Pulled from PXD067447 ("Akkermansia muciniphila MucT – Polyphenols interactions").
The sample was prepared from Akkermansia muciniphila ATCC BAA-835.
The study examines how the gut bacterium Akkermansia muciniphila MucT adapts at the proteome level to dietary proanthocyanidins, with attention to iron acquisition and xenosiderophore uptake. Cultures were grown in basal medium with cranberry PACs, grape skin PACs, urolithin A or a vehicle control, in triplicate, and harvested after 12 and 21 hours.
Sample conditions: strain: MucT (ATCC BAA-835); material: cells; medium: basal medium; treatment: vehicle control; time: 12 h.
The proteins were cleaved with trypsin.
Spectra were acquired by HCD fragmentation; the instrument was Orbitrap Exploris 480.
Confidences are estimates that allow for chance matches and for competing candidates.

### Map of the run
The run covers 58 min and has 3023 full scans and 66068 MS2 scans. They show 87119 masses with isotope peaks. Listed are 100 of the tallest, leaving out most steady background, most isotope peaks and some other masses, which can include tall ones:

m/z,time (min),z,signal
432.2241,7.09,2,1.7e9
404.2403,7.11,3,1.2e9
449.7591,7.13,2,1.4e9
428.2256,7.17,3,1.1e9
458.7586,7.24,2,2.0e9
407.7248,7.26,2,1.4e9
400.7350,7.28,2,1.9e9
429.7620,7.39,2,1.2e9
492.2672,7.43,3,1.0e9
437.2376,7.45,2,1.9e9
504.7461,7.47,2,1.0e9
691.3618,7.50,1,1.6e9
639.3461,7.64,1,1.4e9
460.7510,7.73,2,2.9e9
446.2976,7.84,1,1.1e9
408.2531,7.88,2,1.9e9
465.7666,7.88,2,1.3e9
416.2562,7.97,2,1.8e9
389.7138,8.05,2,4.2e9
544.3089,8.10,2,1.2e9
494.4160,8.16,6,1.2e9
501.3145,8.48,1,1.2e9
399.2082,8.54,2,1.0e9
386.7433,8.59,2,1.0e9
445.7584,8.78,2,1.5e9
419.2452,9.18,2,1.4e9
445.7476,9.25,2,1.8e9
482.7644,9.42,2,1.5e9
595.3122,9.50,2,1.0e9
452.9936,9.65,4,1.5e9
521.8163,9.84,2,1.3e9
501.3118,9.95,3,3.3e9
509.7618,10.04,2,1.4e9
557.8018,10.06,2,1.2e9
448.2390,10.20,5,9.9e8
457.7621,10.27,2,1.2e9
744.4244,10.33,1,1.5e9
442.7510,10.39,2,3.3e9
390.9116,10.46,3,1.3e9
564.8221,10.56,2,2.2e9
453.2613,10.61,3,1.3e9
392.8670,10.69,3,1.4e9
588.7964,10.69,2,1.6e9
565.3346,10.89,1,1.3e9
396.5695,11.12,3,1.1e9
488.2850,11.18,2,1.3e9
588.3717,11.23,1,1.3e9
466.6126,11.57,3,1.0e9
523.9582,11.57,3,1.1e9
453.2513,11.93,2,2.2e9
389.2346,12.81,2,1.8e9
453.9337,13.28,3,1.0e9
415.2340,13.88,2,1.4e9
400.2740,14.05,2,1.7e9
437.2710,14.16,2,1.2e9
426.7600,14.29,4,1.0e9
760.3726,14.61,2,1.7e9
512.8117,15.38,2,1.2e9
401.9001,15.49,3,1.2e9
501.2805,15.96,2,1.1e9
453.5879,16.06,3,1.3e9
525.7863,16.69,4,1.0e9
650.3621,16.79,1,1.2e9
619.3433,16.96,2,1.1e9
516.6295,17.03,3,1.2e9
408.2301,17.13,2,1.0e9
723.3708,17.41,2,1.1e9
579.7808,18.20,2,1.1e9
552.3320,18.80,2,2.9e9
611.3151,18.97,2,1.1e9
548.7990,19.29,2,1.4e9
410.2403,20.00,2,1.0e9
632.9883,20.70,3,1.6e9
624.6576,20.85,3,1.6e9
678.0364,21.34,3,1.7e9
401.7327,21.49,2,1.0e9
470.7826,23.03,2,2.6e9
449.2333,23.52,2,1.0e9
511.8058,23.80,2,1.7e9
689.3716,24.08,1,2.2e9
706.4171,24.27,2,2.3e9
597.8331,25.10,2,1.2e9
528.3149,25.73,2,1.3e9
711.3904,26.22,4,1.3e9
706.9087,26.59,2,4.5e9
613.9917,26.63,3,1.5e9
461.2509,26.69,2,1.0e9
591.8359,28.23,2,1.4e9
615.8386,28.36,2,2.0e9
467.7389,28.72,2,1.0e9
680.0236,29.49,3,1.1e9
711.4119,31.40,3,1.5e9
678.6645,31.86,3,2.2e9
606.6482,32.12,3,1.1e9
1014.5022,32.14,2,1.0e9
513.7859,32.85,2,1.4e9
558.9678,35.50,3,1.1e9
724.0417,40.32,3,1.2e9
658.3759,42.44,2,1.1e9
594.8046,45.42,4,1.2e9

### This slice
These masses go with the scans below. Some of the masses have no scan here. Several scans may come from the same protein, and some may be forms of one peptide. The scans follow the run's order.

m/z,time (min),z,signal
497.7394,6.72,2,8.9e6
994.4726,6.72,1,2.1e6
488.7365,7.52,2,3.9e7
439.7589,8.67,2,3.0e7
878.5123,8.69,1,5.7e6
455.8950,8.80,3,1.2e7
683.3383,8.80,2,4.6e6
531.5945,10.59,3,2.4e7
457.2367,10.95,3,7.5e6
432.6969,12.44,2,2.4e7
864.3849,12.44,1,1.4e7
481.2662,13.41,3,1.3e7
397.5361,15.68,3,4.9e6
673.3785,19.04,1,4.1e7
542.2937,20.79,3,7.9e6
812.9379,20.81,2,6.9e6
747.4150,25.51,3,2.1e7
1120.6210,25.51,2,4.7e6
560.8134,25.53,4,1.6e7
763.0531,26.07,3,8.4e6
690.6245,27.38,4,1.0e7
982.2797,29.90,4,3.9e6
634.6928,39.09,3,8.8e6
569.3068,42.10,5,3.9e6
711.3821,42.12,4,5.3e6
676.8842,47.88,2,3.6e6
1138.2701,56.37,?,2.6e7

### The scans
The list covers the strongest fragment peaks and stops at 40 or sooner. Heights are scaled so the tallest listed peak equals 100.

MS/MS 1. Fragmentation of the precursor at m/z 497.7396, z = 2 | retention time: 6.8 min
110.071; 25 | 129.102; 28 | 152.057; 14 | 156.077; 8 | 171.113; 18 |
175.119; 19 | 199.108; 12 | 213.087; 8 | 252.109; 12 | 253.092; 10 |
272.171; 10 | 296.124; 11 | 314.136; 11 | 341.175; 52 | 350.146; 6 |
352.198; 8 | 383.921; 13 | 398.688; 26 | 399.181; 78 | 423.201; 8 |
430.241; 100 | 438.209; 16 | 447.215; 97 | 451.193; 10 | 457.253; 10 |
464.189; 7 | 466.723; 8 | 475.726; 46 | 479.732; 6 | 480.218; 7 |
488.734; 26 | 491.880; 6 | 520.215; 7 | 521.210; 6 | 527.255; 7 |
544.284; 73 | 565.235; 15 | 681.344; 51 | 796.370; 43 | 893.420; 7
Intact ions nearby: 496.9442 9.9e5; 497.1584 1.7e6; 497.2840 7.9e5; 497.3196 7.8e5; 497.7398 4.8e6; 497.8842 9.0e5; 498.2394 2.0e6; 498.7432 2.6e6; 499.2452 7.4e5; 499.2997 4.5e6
Fragment ions:
- 175.119: y1
- 430.241: y4
- 544.284: y5
- 681.344: y6
- 341.175: y6 2+
- 796.370: y7
- 398.688: y7 2+
- 893.420: y8
- 447.215: y8 2+
- 199.108: b2
- 314.136: b3
- 451.193: b4
- 565.235: b5
- 527.255: y5-NH3
- 438.209: y8-H2O 2+
- 296.124: b3-H2O
- 171.113: a2
- 423.201: a4
- 488.734: parent-H2O 2+
- 213.087: int. PD
- 252.109: int. HN
- 253.092: int. DH
- 350.146: int. PDH
- 464.189: int. PDHN
- 110.071: immonium H
Best hit: TPDHNPTGR
ID confidence: very high
Other contenders: none found
Protein: Peptidoglycan-binding LysM (Amuc_0657, B2UPV9)

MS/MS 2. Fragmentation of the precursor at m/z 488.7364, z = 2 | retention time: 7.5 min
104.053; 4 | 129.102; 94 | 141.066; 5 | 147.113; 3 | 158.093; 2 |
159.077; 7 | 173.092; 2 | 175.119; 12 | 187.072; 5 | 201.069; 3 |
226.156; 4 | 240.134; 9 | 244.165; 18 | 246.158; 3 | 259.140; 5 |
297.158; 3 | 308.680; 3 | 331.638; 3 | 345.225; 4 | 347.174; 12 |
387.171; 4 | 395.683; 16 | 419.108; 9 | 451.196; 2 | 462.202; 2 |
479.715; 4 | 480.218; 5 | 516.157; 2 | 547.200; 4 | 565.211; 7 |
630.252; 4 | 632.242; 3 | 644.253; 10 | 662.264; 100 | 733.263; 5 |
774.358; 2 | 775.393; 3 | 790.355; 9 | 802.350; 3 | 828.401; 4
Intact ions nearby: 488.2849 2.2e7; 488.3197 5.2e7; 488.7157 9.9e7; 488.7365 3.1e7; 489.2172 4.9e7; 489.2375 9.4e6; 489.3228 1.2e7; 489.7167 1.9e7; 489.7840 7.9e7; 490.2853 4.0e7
Fragment ions:
- 175.119: y1
- 246.158: y2
- 345.225: y3
- 308.680: y5 2+
- 632.242: b5
- 802.350: b7
- 158.093: y1-NH3
- 828.401: y7-NH3
- 774.358: a7
- 480.218: parent-NH3 2+
- 104.053: immonium M
Best hit: MNDRDVAR
ID confidence: moderate
Other contenders: none found
Protein: Peptidoglycan-binding LysM (Amuc_0657, B2UPV9), if the peptide is right
Another precursor seems to contribute: GEKPCDCPK, charge 2, m/z 488.72; its peaks: y1 147.113, b2 187.072, y2 244.165, y3 347.174, y4 462.202, y5 565.211, b6 630.252, y6 662.264, b7 733.263, y7 790.355

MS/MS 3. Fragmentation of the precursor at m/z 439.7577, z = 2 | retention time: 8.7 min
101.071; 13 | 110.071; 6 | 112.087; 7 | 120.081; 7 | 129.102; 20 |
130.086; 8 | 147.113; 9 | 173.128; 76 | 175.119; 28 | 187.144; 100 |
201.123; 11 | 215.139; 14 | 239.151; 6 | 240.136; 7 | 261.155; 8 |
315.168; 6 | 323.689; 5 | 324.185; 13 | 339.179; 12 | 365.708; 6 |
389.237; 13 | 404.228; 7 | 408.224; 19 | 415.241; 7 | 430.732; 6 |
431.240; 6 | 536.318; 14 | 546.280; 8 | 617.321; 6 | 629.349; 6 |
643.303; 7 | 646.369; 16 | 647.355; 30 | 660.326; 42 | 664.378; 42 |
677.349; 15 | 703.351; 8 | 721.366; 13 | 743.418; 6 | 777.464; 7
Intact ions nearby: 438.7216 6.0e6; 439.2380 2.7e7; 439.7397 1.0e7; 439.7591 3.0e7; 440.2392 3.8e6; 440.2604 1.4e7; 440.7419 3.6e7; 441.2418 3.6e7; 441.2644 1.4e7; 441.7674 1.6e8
Fragment ions:
- 147.113: y1
- 261.155: y2
- 408.224: y3
- 536.318: y4
- 664.378: y5
- 777.464: y6
- 389.237: y6 2+
- 215.139: b2
- 129.102: y1-H2O
- 130.086: y1-NH3
- 647.355: y5-NH3
- 187.144: a2
- 431.240: parent-NH3 2+
- 404.228: int. QKF
- 101.071: immonium Q
- 120.081: immonium F
Best hit: TLQKFNK
ID confidence: very high
Other contenders: none found
Protein: Peptidoglycan-binding LysM (Amuc_0657, B2UPV9)

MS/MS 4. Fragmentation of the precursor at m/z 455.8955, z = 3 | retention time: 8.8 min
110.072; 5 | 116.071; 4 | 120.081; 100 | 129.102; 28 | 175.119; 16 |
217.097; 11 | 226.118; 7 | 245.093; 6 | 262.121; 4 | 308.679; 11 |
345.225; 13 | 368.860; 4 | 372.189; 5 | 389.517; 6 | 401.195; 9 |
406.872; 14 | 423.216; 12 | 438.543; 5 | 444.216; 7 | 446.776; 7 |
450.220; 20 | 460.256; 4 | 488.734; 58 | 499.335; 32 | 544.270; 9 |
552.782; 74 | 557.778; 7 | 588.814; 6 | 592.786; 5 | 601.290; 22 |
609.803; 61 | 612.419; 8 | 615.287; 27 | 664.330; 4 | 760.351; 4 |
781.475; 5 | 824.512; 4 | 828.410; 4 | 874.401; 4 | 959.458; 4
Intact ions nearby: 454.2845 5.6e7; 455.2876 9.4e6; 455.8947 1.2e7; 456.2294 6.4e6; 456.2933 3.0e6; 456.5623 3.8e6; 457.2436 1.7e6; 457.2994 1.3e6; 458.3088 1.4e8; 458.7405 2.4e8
Fragment ions:
- 175.119: y1
- 345.225: y3
- 460.256: y4
- 308.679: y5 2+
- 423.216: y7 2+
- 488.734: y8 2+
- 552.782: y9 2+
- 368.860: y9 3+
- 609.803: y10 2+
- 406.872: y10 3+
- 262.121: b2
- 544.270: y9-NH3 2+
- 601.290: y10-NH3 2+
- 245.093: b2-NH3
- 450.220: parent-NH3 3+
- 120.081: immonium F
Best hit: FNKMNDRDVAR
ID confidence: very high
Other contenders: none found
Protein: Peptidoglycan-binding LysM (Amuc_0657, B2UPV9)

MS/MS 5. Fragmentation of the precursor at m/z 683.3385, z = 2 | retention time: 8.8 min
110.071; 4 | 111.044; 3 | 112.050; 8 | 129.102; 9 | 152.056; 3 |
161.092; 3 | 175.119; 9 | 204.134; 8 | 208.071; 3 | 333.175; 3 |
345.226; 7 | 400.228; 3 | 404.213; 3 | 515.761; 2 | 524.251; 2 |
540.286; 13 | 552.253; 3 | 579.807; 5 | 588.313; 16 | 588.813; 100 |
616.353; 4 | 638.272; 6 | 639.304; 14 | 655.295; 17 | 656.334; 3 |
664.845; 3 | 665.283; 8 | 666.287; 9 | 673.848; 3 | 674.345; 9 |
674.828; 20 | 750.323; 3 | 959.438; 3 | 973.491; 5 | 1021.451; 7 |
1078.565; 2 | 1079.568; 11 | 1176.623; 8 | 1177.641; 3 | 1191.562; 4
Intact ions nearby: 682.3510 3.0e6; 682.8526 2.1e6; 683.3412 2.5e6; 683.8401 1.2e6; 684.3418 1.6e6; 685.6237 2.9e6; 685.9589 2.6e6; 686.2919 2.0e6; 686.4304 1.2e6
Fragment ions:
- 175.119: y1
- 345.226: y3
- 616.353: y5
- 750.323: b6
- 1021.451: b8
- 1191.562: b10
- 959.438: y8-NH3
- 552.253: b9-NH3 2+
- 674.828: parent-NH3 2+
Best hit: FNKMNDRDVAR
ID confidence: high
Other contenders: none found
Protein: Peptidoglycan-binding LysM (Amuc_0657, B2UPV9)

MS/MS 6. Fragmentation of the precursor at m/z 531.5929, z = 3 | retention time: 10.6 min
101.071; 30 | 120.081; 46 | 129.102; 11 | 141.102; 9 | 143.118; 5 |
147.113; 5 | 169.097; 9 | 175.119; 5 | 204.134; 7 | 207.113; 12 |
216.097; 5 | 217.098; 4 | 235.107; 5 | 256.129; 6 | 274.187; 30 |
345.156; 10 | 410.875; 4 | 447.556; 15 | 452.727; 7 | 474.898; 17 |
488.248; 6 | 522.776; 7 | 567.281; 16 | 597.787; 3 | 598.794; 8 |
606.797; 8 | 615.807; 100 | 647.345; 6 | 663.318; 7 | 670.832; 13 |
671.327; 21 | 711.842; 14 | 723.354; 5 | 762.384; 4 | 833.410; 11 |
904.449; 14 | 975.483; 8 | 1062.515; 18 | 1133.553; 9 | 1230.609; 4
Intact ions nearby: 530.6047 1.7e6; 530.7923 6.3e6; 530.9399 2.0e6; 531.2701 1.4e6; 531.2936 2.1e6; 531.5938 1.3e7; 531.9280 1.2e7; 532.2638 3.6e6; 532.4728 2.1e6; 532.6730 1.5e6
Fragment ions:
- 147.113: y1
- 204.134: y2
- 647.345: y6
- 833.410: y8
- 904.449: y9
- 452.727: y9 2+
- 975.483: y10
- 488.248: y10 2+
- 1062.515: y11
- 1133.553: y12
- 567.281: y12 2+
- 1230.609: y13
- 615.807: y13 2+
- 410.875: y13 3+
- 723.354: y15 2+
- 235.107: b2
- 129.102: y1-H2O
- 606.797: y13-H2O 2+
- 670.832: y14-H2O 2+
- 217.098: b2-H2O
- 345.156: b3-H2O
- 207.113: a2
- 141.102: int. PA-CO
- 169.097: int. PA
- 216.097: int. SQ
- 256.129: int. PAS
- 101.071: immonium Q
- 120.081: immonium F
Best hit: FSQPASAAADRESAGK
ID confidence: very high
Other contenders: none found
Protein: SLA1 homology domain-containing protein (Amuc_0137, B2ULT7)

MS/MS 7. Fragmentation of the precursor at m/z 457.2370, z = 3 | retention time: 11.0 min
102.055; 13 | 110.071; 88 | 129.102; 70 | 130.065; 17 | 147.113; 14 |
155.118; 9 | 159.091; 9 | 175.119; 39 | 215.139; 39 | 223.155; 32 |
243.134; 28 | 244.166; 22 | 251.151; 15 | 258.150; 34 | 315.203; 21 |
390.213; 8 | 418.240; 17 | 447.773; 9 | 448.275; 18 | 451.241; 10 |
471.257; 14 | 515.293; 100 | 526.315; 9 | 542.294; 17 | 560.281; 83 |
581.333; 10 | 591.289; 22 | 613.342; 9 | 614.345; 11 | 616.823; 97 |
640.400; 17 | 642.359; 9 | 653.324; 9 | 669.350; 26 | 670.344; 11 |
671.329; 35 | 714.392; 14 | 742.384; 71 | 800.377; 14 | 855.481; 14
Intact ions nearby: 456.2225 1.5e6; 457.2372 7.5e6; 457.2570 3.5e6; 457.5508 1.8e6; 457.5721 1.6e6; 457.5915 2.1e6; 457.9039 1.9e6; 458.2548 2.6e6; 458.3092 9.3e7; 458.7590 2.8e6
Fragment ions:
- 175.119: y1
- 591.289: y4
- 560.281: y9 2+
- 616.823: y10 2+
- 251.151: b2
- 390.213: b7 2+
- 223.155: a2
- 102.055: immonium E
- 110.071: immonium H
- 159.091: immonium W
Best hit: HIVRTGDTWER
ID confidence: high
Other contenders: none found
Protein: Peptidoglycan-binding LysM (Amuc_0657, B2UPV9)
Another precursor seems to contribute: GNRVVSELPKDR, charge 3, m/z 457.26; its peaks: y3 418.240, y4 515.293, b6 613.342, b7 742.384

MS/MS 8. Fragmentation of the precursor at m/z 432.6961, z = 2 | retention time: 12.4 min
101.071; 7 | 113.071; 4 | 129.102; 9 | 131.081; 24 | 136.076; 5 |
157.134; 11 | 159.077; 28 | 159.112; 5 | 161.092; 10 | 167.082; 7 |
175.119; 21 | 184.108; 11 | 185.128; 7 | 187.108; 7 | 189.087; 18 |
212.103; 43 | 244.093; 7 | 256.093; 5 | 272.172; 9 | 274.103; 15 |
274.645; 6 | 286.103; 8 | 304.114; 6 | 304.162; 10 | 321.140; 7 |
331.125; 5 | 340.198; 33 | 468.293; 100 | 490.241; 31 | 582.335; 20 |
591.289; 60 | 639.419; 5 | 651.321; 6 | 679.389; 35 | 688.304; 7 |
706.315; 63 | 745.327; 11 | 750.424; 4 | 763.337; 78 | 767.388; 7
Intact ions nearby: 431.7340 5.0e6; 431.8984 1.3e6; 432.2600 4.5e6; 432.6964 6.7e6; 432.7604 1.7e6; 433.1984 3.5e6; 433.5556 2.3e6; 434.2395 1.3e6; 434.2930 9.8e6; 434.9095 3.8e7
Fragment ions:
- 175.119: y1
- 304.162: y2
- 490.241: y3
- 591.289: y4
- 706.315: y5
- 763.337: y6
- 159.077: b2
- 274.103: b3
- 688.304: y5-H2O
- 745.327: y6-H2O
- 256.093: b3-H2O
- 131.081: a2
Best hit: TGDTWER
ID confidence: very high
Other contenders: none found
Protein: Peptidoglycan-binding LysM (Amuc_0657, B2UPV9)
Another precursor seems to contribute: IAPNPVPR, charge 2, m/z 432.26; its peaks: b2 185.128, y2 272.172, y4 468.293, y5 582.335, y6 679.389, y7 750.424

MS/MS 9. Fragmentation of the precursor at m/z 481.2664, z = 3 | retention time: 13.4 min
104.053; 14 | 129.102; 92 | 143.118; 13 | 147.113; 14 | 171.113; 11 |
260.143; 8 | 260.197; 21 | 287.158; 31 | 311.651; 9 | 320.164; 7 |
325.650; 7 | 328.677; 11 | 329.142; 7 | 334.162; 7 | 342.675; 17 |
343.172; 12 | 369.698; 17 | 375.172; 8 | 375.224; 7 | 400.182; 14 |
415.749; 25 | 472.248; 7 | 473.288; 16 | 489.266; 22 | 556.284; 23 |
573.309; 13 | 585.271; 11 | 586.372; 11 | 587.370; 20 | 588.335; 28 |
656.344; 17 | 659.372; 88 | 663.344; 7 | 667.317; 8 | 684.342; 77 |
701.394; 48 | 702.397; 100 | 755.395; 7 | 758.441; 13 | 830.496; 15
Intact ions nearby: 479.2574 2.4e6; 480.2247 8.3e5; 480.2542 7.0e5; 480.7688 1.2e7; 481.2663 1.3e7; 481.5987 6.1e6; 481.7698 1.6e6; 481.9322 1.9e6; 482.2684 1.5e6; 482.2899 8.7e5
Fragment ions:
- 147.113: y1
- 260.197: y2
- 375.224: y3
- 489.266: y4
- 588.335: y5
- 659.372: y6
- 758.441: y7
- 171.113: b2
- 556.284: b5
- 684.342: b6
- 342.675: b6 2+
- 129.102: y1-H2O
- 663.344: y12-NH3 2+
- 667.317: b6-NH3
- 334.162: b6-NH3 2+
- 143.118: a2
- 656.344: a6
- 343.172: int. ARD
- 400.182: int. AVND
Best hit: VARDNQVAVNDLK
ID confidence: very high
Other contenders: none found
Protein: Peptidoglycan-binding LysM (Amuc_0657, B2UPV9)

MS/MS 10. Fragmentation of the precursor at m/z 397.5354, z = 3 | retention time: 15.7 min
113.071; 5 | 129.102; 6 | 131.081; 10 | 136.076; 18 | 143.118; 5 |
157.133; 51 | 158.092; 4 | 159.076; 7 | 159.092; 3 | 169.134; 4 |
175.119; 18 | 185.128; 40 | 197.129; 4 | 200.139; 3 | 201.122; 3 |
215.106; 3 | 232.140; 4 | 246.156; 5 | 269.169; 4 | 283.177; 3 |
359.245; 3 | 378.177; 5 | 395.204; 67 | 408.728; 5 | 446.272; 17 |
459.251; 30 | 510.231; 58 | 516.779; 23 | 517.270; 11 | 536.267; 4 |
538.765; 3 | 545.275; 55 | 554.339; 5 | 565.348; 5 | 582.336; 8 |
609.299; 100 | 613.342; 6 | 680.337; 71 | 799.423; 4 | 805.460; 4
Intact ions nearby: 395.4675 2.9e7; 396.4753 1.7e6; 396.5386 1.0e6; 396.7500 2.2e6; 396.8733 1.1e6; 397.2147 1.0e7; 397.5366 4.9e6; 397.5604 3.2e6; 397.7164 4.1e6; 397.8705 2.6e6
Fragment ions:
- 175.119: y1
- 246.156: y2
- 408.728: y6 2+
- 459.251: y7 2+
- 545.275: y9 2+
- 159.076: b2
- 158.092: y1-NH3
- 613.342: y5-NH3
- 799.423: y6-NH3
- 536.267: y9-H2O 2+
- 131.081: a2
- 159.092: immonium W
Best hit: TGDTWERVAR
ID confidence: very high
Other contenders: none found
Protein: Peptidoglycan-binding LysM (Amuc_0657, B2UPV9)

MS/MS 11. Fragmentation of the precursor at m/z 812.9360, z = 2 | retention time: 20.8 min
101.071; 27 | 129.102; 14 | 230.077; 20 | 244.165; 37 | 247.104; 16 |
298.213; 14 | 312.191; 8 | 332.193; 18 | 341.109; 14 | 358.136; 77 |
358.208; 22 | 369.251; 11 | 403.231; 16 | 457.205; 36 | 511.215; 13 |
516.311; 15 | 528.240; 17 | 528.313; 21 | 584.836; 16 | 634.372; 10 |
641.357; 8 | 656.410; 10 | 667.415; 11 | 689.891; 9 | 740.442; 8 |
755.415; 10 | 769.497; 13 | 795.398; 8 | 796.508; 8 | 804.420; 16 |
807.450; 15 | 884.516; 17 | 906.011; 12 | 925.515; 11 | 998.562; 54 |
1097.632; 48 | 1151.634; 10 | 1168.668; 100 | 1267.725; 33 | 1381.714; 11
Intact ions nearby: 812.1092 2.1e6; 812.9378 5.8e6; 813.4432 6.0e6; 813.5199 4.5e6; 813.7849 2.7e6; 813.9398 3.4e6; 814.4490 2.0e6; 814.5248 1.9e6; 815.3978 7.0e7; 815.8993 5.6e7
Fragment ions:
- 244.165: y2
- 358.208: y3
- 528.313: y5
- 656.410: y6
- 769.497: y7
- 884.516: y8
- 998.562: y9
- 1097.632: y10
- 1168.668: y11
- 584.836: y11 2+
- 1267.725: y12
- 634.372: y12 2+
- 755.415: y14 2+
- 230.077: b2
- 358.136: b3
- 457.205: b4
- 528.240: b5
- 1381.714: b13
- 129.102: y1-H2O
- 1151.634: y11-NH3
- 689.891: y13-NH3 2+
- 341.109: b3-NH3
- 511.215: b5-NH3
- 804.420: parent-NH3 2+
- 101.071: immonium Q
Best hit: DNQVAVNDLKAVNPK
ID confidence: very high
Other contenders: none found
Protein: Peptidoglycan-binding LysM (Amuc_0657, B2UPV9)

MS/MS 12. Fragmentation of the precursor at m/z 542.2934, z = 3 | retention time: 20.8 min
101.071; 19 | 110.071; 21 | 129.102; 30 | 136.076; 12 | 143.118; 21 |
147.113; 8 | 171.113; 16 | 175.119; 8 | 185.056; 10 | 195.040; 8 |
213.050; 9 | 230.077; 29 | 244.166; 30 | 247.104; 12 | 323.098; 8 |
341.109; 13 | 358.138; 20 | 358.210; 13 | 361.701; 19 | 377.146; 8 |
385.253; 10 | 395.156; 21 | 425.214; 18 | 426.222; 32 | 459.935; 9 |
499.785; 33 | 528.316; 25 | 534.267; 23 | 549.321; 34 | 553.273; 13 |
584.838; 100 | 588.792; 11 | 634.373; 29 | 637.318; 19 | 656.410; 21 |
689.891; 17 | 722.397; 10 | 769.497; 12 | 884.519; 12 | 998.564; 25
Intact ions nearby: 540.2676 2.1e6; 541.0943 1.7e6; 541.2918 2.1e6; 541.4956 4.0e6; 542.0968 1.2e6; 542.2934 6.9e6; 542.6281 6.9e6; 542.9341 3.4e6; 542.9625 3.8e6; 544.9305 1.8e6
The same neutral mass as scan 11, in a different charge state and at about the same time. The peaks in common include that scan's y3, y5, y6, y7, y8, y9, y11 2+ and y12 2+.
Fragment ions:
- 147.113: y1
- 244.166: y2
- 358.210: y3
- 528.316: y5
- 656.410: y6
- 769.497: y7
- 385.253: y7 2+
- 884.519: y8
- 998.564: y9
- 499.785: y9 2+
- 549.321: y10 2+
- 584.838: y11 2+
- 634.373: y12 2+
- 230.077: b2
- 358.138: b3
- 129.102: y1-H2O
- 689.891: y13-NH3 2+
- 213.050: b2-NH3
- 341.109: b3-NH3
- 143.118: int. VA-CO
- 171.113: int. VA
- 101.071: immonium Q
Best hit: DNQVAVNDLKAVNPK
ID confidence: very high
Other contenders: none found
Protein: Peptidoglycan-binding LysM (Amuc_0657, B2UPV9)

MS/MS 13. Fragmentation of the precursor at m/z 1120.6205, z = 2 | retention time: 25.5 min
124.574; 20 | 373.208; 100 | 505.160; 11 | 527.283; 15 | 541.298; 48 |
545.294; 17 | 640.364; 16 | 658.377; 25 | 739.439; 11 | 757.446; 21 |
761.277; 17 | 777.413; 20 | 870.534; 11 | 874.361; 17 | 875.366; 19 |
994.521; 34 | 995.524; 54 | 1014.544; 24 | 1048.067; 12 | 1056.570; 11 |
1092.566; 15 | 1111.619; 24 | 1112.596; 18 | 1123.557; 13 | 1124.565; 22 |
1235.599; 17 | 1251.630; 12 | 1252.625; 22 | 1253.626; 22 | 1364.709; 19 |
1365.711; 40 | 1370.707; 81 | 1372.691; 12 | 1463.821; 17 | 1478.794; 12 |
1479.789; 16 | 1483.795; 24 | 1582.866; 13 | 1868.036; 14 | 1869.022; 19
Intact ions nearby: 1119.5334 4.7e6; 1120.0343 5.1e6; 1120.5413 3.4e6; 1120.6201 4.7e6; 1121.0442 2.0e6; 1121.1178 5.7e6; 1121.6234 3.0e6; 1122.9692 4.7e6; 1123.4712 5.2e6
Fragment ions:
- 373.208: y3
- 777.413: y6
- 1370.707: y12
- 1483.795: y13
- 1582.866: y14
- 1014.544: y19 2+
- 545.294: b6
- 658.377: b7
- 757.446: b8
- 870.534: b9
- 1463.821: b15
- 1868.036: b18
- 527.283: b6-H2O
- 640.364: b7-H2O
- 739.439: b8-H2O
- 1111.619: parent-H2O 2+
Best hit: LVSGSTLVIPARPGDKFEPEK
ID confidence: high
Other contenders: none found
Protein: Peptidoglycan-binding LysM (Amuc_0657, B2UPV9)
Another precursor seems to contribute: MDEEQQIIQEPVQEPAPEK, charge 2, m/z 1119.53; its peaks: b4 505.160, y5 541.298, b6 761.277, b7 874.361, y9 994.521, y10 1123.557, y11 1251.630, y12 1364.709

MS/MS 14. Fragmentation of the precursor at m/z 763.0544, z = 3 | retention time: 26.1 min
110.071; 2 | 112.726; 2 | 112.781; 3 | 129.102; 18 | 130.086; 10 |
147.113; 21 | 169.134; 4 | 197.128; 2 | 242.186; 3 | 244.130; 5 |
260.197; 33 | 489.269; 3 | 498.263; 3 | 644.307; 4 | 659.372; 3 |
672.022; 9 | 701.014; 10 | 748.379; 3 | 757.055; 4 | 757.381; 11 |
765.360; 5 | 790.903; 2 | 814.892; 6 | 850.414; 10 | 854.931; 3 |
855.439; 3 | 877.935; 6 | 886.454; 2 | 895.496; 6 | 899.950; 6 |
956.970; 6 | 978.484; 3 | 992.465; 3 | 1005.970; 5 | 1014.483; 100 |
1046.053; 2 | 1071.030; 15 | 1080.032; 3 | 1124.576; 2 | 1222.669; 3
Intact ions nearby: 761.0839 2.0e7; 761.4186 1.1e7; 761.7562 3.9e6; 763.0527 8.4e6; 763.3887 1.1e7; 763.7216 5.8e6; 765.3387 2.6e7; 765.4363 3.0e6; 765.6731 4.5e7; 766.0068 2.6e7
Against scan 9, this peptide measures about 845.36 Da heavier. The peaks in common include that scan's y1, y2, y4 and y6. Moved by the same mass, divided by the ion's charge: scan 9's b6 2+ to 765.360 (b13 2+ here).
Fragment ions:
- 147.113: y1
- 260.197: y2
- 489.269: y4
- 659.372: y6
- 672.022: y17 3+
- 644.307: b11 2+
- 765.360: b13 2+
- 814.892: b14 2+
- 850.414: b15 2+
- 899.950: b16 2+
- 956.970: b17 2+
- 1014.483: b18 2+
- 1071.030: b19 2+
- 129.102: y1-H2O
- 130.086: y1-NH3
- 242.186: y2-H2O
- 855.439: y15-NH3 2+
- 1005.970: b18-NH3 2+
- 757.055: parent-H2O 3+
- 757.381: parent-NH3 3+
Best hit: TGDTWERVARDNQVAVNDLK
ID confidence: high
Other contenders: none found
Protein: Peptidoglycan-binding LysM (Amuc_0657, B2UPV9)

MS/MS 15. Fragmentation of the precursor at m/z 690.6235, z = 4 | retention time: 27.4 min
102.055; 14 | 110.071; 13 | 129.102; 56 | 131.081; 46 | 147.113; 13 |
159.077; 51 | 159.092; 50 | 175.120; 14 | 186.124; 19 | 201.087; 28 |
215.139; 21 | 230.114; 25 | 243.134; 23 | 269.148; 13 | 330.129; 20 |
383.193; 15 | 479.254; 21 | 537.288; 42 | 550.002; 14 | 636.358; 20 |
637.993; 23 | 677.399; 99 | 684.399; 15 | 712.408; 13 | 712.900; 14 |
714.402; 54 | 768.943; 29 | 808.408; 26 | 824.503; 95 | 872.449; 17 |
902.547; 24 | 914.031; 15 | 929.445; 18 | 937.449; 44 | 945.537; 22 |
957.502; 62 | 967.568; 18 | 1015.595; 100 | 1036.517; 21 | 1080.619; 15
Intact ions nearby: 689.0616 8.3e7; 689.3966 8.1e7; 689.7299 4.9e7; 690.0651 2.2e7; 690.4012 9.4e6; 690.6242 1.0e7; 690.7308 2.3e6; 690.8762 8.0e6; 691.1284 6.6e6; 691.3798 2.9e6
Fragment ions:
- 175.120: y1
- 945.537: y9
- 824.503: y15 2+
- 550.002: y15 3+
- 902.547: y17 2+
- 1015.595: y19 2+
- 677.399: y19 3+
- 159.077: b2
- 230.114: b3
- 131.081: a2
- 186.124: int. KG
- 201.087: int. AE
- 215.139: int. TL
- 243.134: int. EL
- 330.129: int. AEE
- 383.193: int. PEGV
- 102.055: immonium E
- 110.071: immonium H
Best hit: SAAEELEPEGVPHIVKKGETLSVIAR
ID confidence: high
Other contenders: none found
Protein: Peptidoglycan-binding LysM (Amuc_0657, B2UPV9)
Another precursor seems to contribute: KQEASAVGTKPVVQLWVEGDVPHQR, charge 4, m/z 690.37; its peaks: y4 537.288, y5 636.358, y7 808.408, b9 872.449, y8 937.449, y9 1036.517

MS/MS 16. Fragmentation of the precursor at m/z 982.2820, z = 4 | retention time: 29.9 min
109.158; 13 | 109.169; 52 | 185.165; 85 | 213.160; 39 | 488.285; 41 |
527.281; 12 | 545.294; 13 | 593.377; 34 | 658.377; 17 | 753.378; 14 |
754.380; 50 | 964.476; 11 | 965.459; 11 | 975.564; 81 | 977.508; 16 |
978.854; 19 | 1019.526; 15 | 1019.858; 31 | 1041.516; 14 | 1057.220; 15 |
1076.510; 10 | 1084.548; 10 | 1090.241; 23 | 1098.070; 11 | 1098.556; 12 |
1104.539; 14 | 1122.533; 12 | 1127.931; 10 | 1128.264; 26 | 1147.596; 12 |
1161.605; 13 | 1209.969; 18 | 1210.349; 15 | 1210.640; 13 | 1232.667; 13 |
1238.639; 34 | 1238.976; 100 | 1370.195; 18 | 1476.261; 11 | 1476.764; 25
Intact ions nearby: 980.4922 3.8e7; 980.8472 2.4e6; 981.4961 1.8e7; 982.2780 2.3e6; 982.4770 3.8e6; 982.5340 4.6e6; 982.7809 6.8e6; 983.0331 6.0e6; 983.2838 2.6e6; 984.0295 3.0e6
Fragment ions:
- 593.377: y5
- 975.564: y9
- 488.285: y9 2+
- 1019.526: y28 3+
- 1057.220: y29 3+
- 1090.241: y30 3+
- 1127.931: y31 3+
- 1161.605: y32 3+
- 1238.639: y35 3+
- 213.160: b2
- 545.294: b6
- 658.377: b7
- 1476.261: b28 2+
- 527.281: b6-H2O
- 185.165: a2
- 1019.858: y28 3+ iso1
- 1128.264: y31 3+ iso1
- 1238.976: y35 3+ iso1
- 1476.764: b28 2+ iso1
Best hit: LVSGSTLVIPARPGDKFEPEKSAAEELEPEGVPHIVK
ID confidence: low
Other contenders: none found
Protein: Peptidoglycan-binding LysM (Amuc_0657, B2UPV9), if the peptide is right

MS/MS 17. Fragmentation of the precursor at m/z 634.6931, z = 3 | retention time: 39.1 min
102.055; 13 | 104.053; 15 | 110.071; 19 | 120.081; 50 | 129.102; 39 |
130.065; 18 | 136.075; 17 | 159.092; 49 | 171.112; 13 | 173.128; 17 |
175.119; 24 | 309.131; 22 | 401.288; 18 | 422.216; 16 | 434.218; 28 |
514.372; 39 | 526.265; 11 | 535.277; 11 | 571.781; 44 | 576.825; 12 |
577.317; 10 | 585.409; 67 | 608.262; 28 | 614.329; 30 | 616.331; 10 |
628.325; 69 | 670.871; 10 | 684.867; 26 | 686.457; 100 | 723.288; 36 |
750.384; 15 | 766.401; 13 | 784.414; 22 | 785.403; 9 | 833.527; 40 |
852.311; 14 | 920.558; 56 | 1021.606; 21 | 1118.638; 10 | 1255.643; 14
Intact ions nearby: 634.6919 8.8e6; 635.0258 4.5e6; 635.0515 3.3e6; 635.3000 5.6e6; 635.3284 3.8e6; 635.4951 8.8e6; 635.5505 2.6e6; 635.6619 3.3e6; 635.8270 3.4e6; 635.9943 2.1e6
Fragment ions:
- 175.119: y1
- 401.288: y3
- 514.372: y4
- 585.409: y5
- 686.457: y6
- 833.527: y7
- 920.558: y8
- 1021.606: y9
- 309.131: b3
- 422.216: b4
- 784.414: b7
- 535.277: b10 2+
- 766.401: b7-H2O
- 526.265: b10-H2O 2+
- 110.071: immonium H
- 120.081: immonium F
Best hit: NGHLKFSPTSFTALLLR
ID confidence: very high
Other contenders: none found
Protein: SLA1 homology domain-containing protein (Amuc_0137, B2ULT7)

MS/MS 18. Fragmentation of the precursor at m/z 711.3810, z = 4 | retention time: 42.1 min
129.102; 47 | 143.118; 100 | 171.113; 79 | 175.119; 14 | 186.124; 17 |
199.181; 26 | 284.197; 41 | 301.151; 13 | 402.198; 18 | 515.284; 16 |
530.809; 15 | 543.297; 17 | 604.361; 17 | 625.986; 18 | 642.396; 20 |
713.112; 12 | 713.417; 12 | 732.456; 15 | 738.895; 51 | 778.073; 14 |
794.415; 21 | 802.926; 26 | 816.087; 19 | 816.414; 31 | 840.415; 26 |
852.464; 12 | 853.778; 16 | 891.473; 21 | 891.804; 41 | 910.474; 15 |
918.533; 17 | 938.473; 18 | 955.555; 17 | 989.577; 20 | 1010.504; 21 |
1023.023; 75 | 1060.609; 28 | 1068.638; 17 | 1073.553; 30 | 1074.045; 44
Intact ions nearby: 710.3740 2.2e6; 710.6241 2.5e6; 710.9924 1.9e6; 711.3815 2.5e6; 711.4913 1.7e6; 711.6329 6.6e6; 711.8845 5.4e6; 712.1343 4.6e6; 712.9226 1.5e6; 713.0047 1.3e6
Fragment ions:
- 175.119: y1
- 604.361: y5
- 732.456: y6
- 918.533: y7
- 989.577: y8
- 1060.609: y9
- 530.809: y9 2+
- 738.895: y13 2+
- 802.926: y14 2+
- 852.464: y15 2+
- 1023.023: y18 2+
- 1073.553: y19 2+
- 816.087: y22 3+
- 853.778: y23 3+
- 891.473: y24 3+
- 171.113: b2
- 284.197: b3
- 794.415: y14-NH3 2+
- 143.118: a2
- 186.124: int. GK
- 301.151: int. DGK
- 402.198: int. DGKT
- 816.414: y22 3+ iso1
- 891.804: y24 3+ iso1
Best hit: AVLLDGKTPEDVQGEMVAAWKKMGLR
ID confidence: very high
Other contenders: none found
Protein: SLA1 homology domain-containing protein (Amuc_0137, B2ULT7)

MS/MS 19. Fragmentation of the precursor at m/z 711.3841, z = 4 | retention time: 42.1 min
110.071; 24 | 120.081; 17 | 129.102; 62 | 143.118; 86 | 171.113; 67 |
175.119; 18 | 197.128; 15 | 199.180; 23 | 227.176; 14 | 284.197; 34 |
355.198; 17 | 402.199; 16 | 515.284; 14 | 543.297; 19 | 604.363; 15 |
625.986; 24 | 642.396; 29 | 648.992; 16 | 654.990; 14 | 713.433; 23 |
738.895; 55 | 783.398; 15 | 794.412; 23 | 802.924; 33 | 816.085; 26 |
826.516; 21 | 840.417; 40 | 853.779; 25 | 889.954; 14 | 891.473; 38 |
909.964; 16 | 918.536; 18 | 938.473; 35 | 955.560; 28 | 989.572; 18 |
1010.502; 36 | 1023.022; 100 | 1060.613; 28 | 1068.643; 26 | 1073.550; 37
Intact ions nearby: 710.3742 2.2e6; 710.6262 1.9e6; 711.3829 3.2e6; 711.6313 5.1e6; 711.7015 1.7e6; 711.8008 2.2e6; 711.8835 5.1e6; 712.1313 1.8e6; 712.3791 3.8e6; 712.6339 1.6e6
Same precursor as scan 18 and at about the same time. The peaks in common include that scan's y9, y13 2+, y14 2+, y18 2+, y19 2+, y22 3+, y23 3+ and y24 3+.
Fragment ions:
- 175.119: y1
- 604.363: y5
- 918.536: y7
- 989.572: y8
- 1060.613: y9
- 738.895: y13 2+
- 802.924: y14 2+
- 909.964: y16 2+
- 1023.022: y18 2+
- 1073.550: y19 2+
- 816.085: y22 3+
- 853.779: y23 3+
- 891.473: y24 3+
- 171.113: b2
- 284.197: b3
- 794.412: y14-NH3 2+
- 143.118: a2
- 199.180: int. LL-CO
- 227.176: int. LL
- 402.199: int. DGKT
Best hit: AVLLDGKTPEDVQGEMVAAWKKMGLR
ID confidence: very high
Other contenders: none found
Protein: SLA1 homology domain-containing protein (Amuc_0137, B2ULT7)

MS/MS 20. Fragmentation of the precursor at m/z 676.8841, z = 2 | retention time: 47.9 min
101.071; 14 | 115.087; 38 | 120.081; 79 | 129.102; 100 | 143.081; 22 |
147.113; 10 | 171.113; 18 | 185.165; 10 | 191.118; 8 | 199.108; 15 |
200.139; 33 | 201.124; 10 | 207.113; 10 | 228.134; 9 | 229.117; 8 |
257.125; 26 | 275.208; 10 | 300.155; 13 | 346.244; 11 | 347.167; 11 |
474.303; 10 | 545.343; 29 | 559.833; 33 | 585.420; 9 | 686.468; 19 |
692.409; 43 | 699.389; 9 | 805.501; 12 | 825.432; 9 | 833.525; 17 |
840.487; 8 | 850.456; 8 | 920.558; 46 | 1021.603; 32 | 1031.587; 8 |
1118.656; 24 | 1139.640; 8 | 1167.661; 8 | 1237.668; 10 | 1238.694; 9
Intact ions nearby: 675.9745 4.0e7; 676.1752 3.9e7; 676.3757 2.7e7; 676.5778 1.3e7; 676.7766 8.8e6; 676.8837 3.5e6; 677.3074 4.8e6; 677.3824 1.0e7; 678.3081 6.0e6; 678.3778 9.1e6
Compared with scan 17, this peptide measures about 549.30 Da lighter. Shared peaks include that scan's y7, y8 and y9.
Fragment ions:
- 833.525: y7
- 920.558: y8
- 1021.603: y9
- 1118.656: y10
- 559.833: y10 2+
- 207.113: a2
- 120.081: immonium F
Best hit: FSPTSFTALLLR
ID confidence: high
Other contenders: none found
Protein: SLA1 homology domain-containing protein (Amuc_0137, B2ULT7)

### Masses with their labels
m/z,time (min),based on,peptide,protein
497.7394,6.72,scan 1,TPDHNPTGR,Peptidoglycan-binding LysM (B2UPV9)
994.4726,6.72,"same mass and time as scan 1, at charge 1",TPDHNPTGR,Peptidoglycan-binding LysM (B2UPV9)
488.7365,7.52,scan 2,MNDRDVAR (uncertain),"Peptidoglycan-binding LysM (B2UPV9), if the peptide is right"
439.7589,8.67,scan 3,TLQKFNK,Peptidoglycan-binding LysM (B2UPV9)
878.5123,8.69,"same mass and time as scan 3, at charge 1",TLQKFNK,Peptidoglycan-binding LysM (B2UPV9)
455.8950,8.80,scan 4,FNKMNDRDVAR,Peptidoglycan-binding LysM (B2UPV9)
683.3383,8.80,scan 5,FNKMNDRDVAR,Peptidoglycan-binding LysM (B2UPV9)
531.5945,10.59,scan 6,FSQPASAAADRESAGK,SLA1 homology domain-containing protein (B2ULT7)
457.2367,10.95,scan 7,HIVRTGDTWER,Peptidoglycan-binding LysM (B2UPV9)
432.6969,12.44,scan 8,TGDTWER,Peptidoglycan-binding LysM (B2UPV9)
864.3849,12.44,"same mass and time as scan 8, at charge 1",TGDTWER,Peptidoglycan-binding LysM (B2UPV9)
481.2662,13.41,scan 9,VARDNQVAVNDLK,Peptidoglycan-binding LysM (B2UPV9)
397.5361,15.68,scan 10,TGDTWERVAR,Peptidoglycan-binding LysM (B2UPV9)
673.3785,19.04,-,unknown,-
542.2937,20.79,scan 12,DNQVAVNDLKAVNPK,Peptidoglycan-binding LysM (B2UPV9)
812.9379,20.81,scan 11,DNQVAVNDLKAVNPK,Peptidoglycan-binding LysM (B2UPV9)
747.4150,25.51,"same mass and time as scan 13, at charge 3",LVSGSTLVIPARPGDKFEPEK,Peptidoglycan-binding LysM (B2UPV9)
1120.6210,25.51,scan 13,LVSGSTLVIPARPGDKFEPEK,Peptidoglycan-binding LysM (B2UPV9)
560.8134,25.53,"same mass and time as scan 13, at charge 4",LVSGSTLVIPARPGDKFEPEK,Peptidoglycan-binding LysM (B2UPV9)
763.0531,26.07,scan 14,TGDTWERVARDNQVAVNDLK,Peptidoglycan-binding LysM (B2UPV9)
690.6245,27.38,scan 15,SAAEELEPEGVPHIVKKGETLSVIAR,Peptidoglycan-binding LysM (B2UPV9)
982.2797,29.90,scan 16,LVSGSTLVIPARPGDKFEPEKSAAEELEPEGVPHIVK (uncertain),"Peptidoglycan-binding LysM (B2UPV9), if the peptide is right"
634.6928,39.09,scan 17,NGHLKFSPTSFTALLLR,SLA1 homology domain-containing protein (B2ULT7)
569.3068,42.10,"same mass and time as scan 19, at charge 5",AVLLDGKTPEDVQGEMVAAWKKMGLR,SLA1 homology domain-containing protein (B2ULT7)
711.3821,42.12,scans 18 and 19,AVLLDGKTPEDVQGEMVAAWKKMGLR,SLA1 homology domain-containing protein (B2ULT7)
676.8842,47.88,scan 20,FSPTSFTALLLR,SLA1 homology domain-containing protein (B2ULT7)
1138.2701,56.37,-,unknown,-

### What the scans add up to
- Scans 1, 3, 4, 5, 7, 8, 9, 10, 11, 12, 13, 14 and 15: 11 peptides of Peptidoglycan-binding LysM (Amuc_0657, B2UPV9). These scans cover residues 6-14, 154-182, 186-232 and 240-254 of its 266 residues. Scans 2 and 16 may belong here too.
- Scans 6, 17, 18, 19 and 20: 4 peptides of SLA1 homology domain-containing protein (Amuc_0137, B2ULT7). These scans cover residues 256-272, 413-438 and 441-456 of its 456 residues.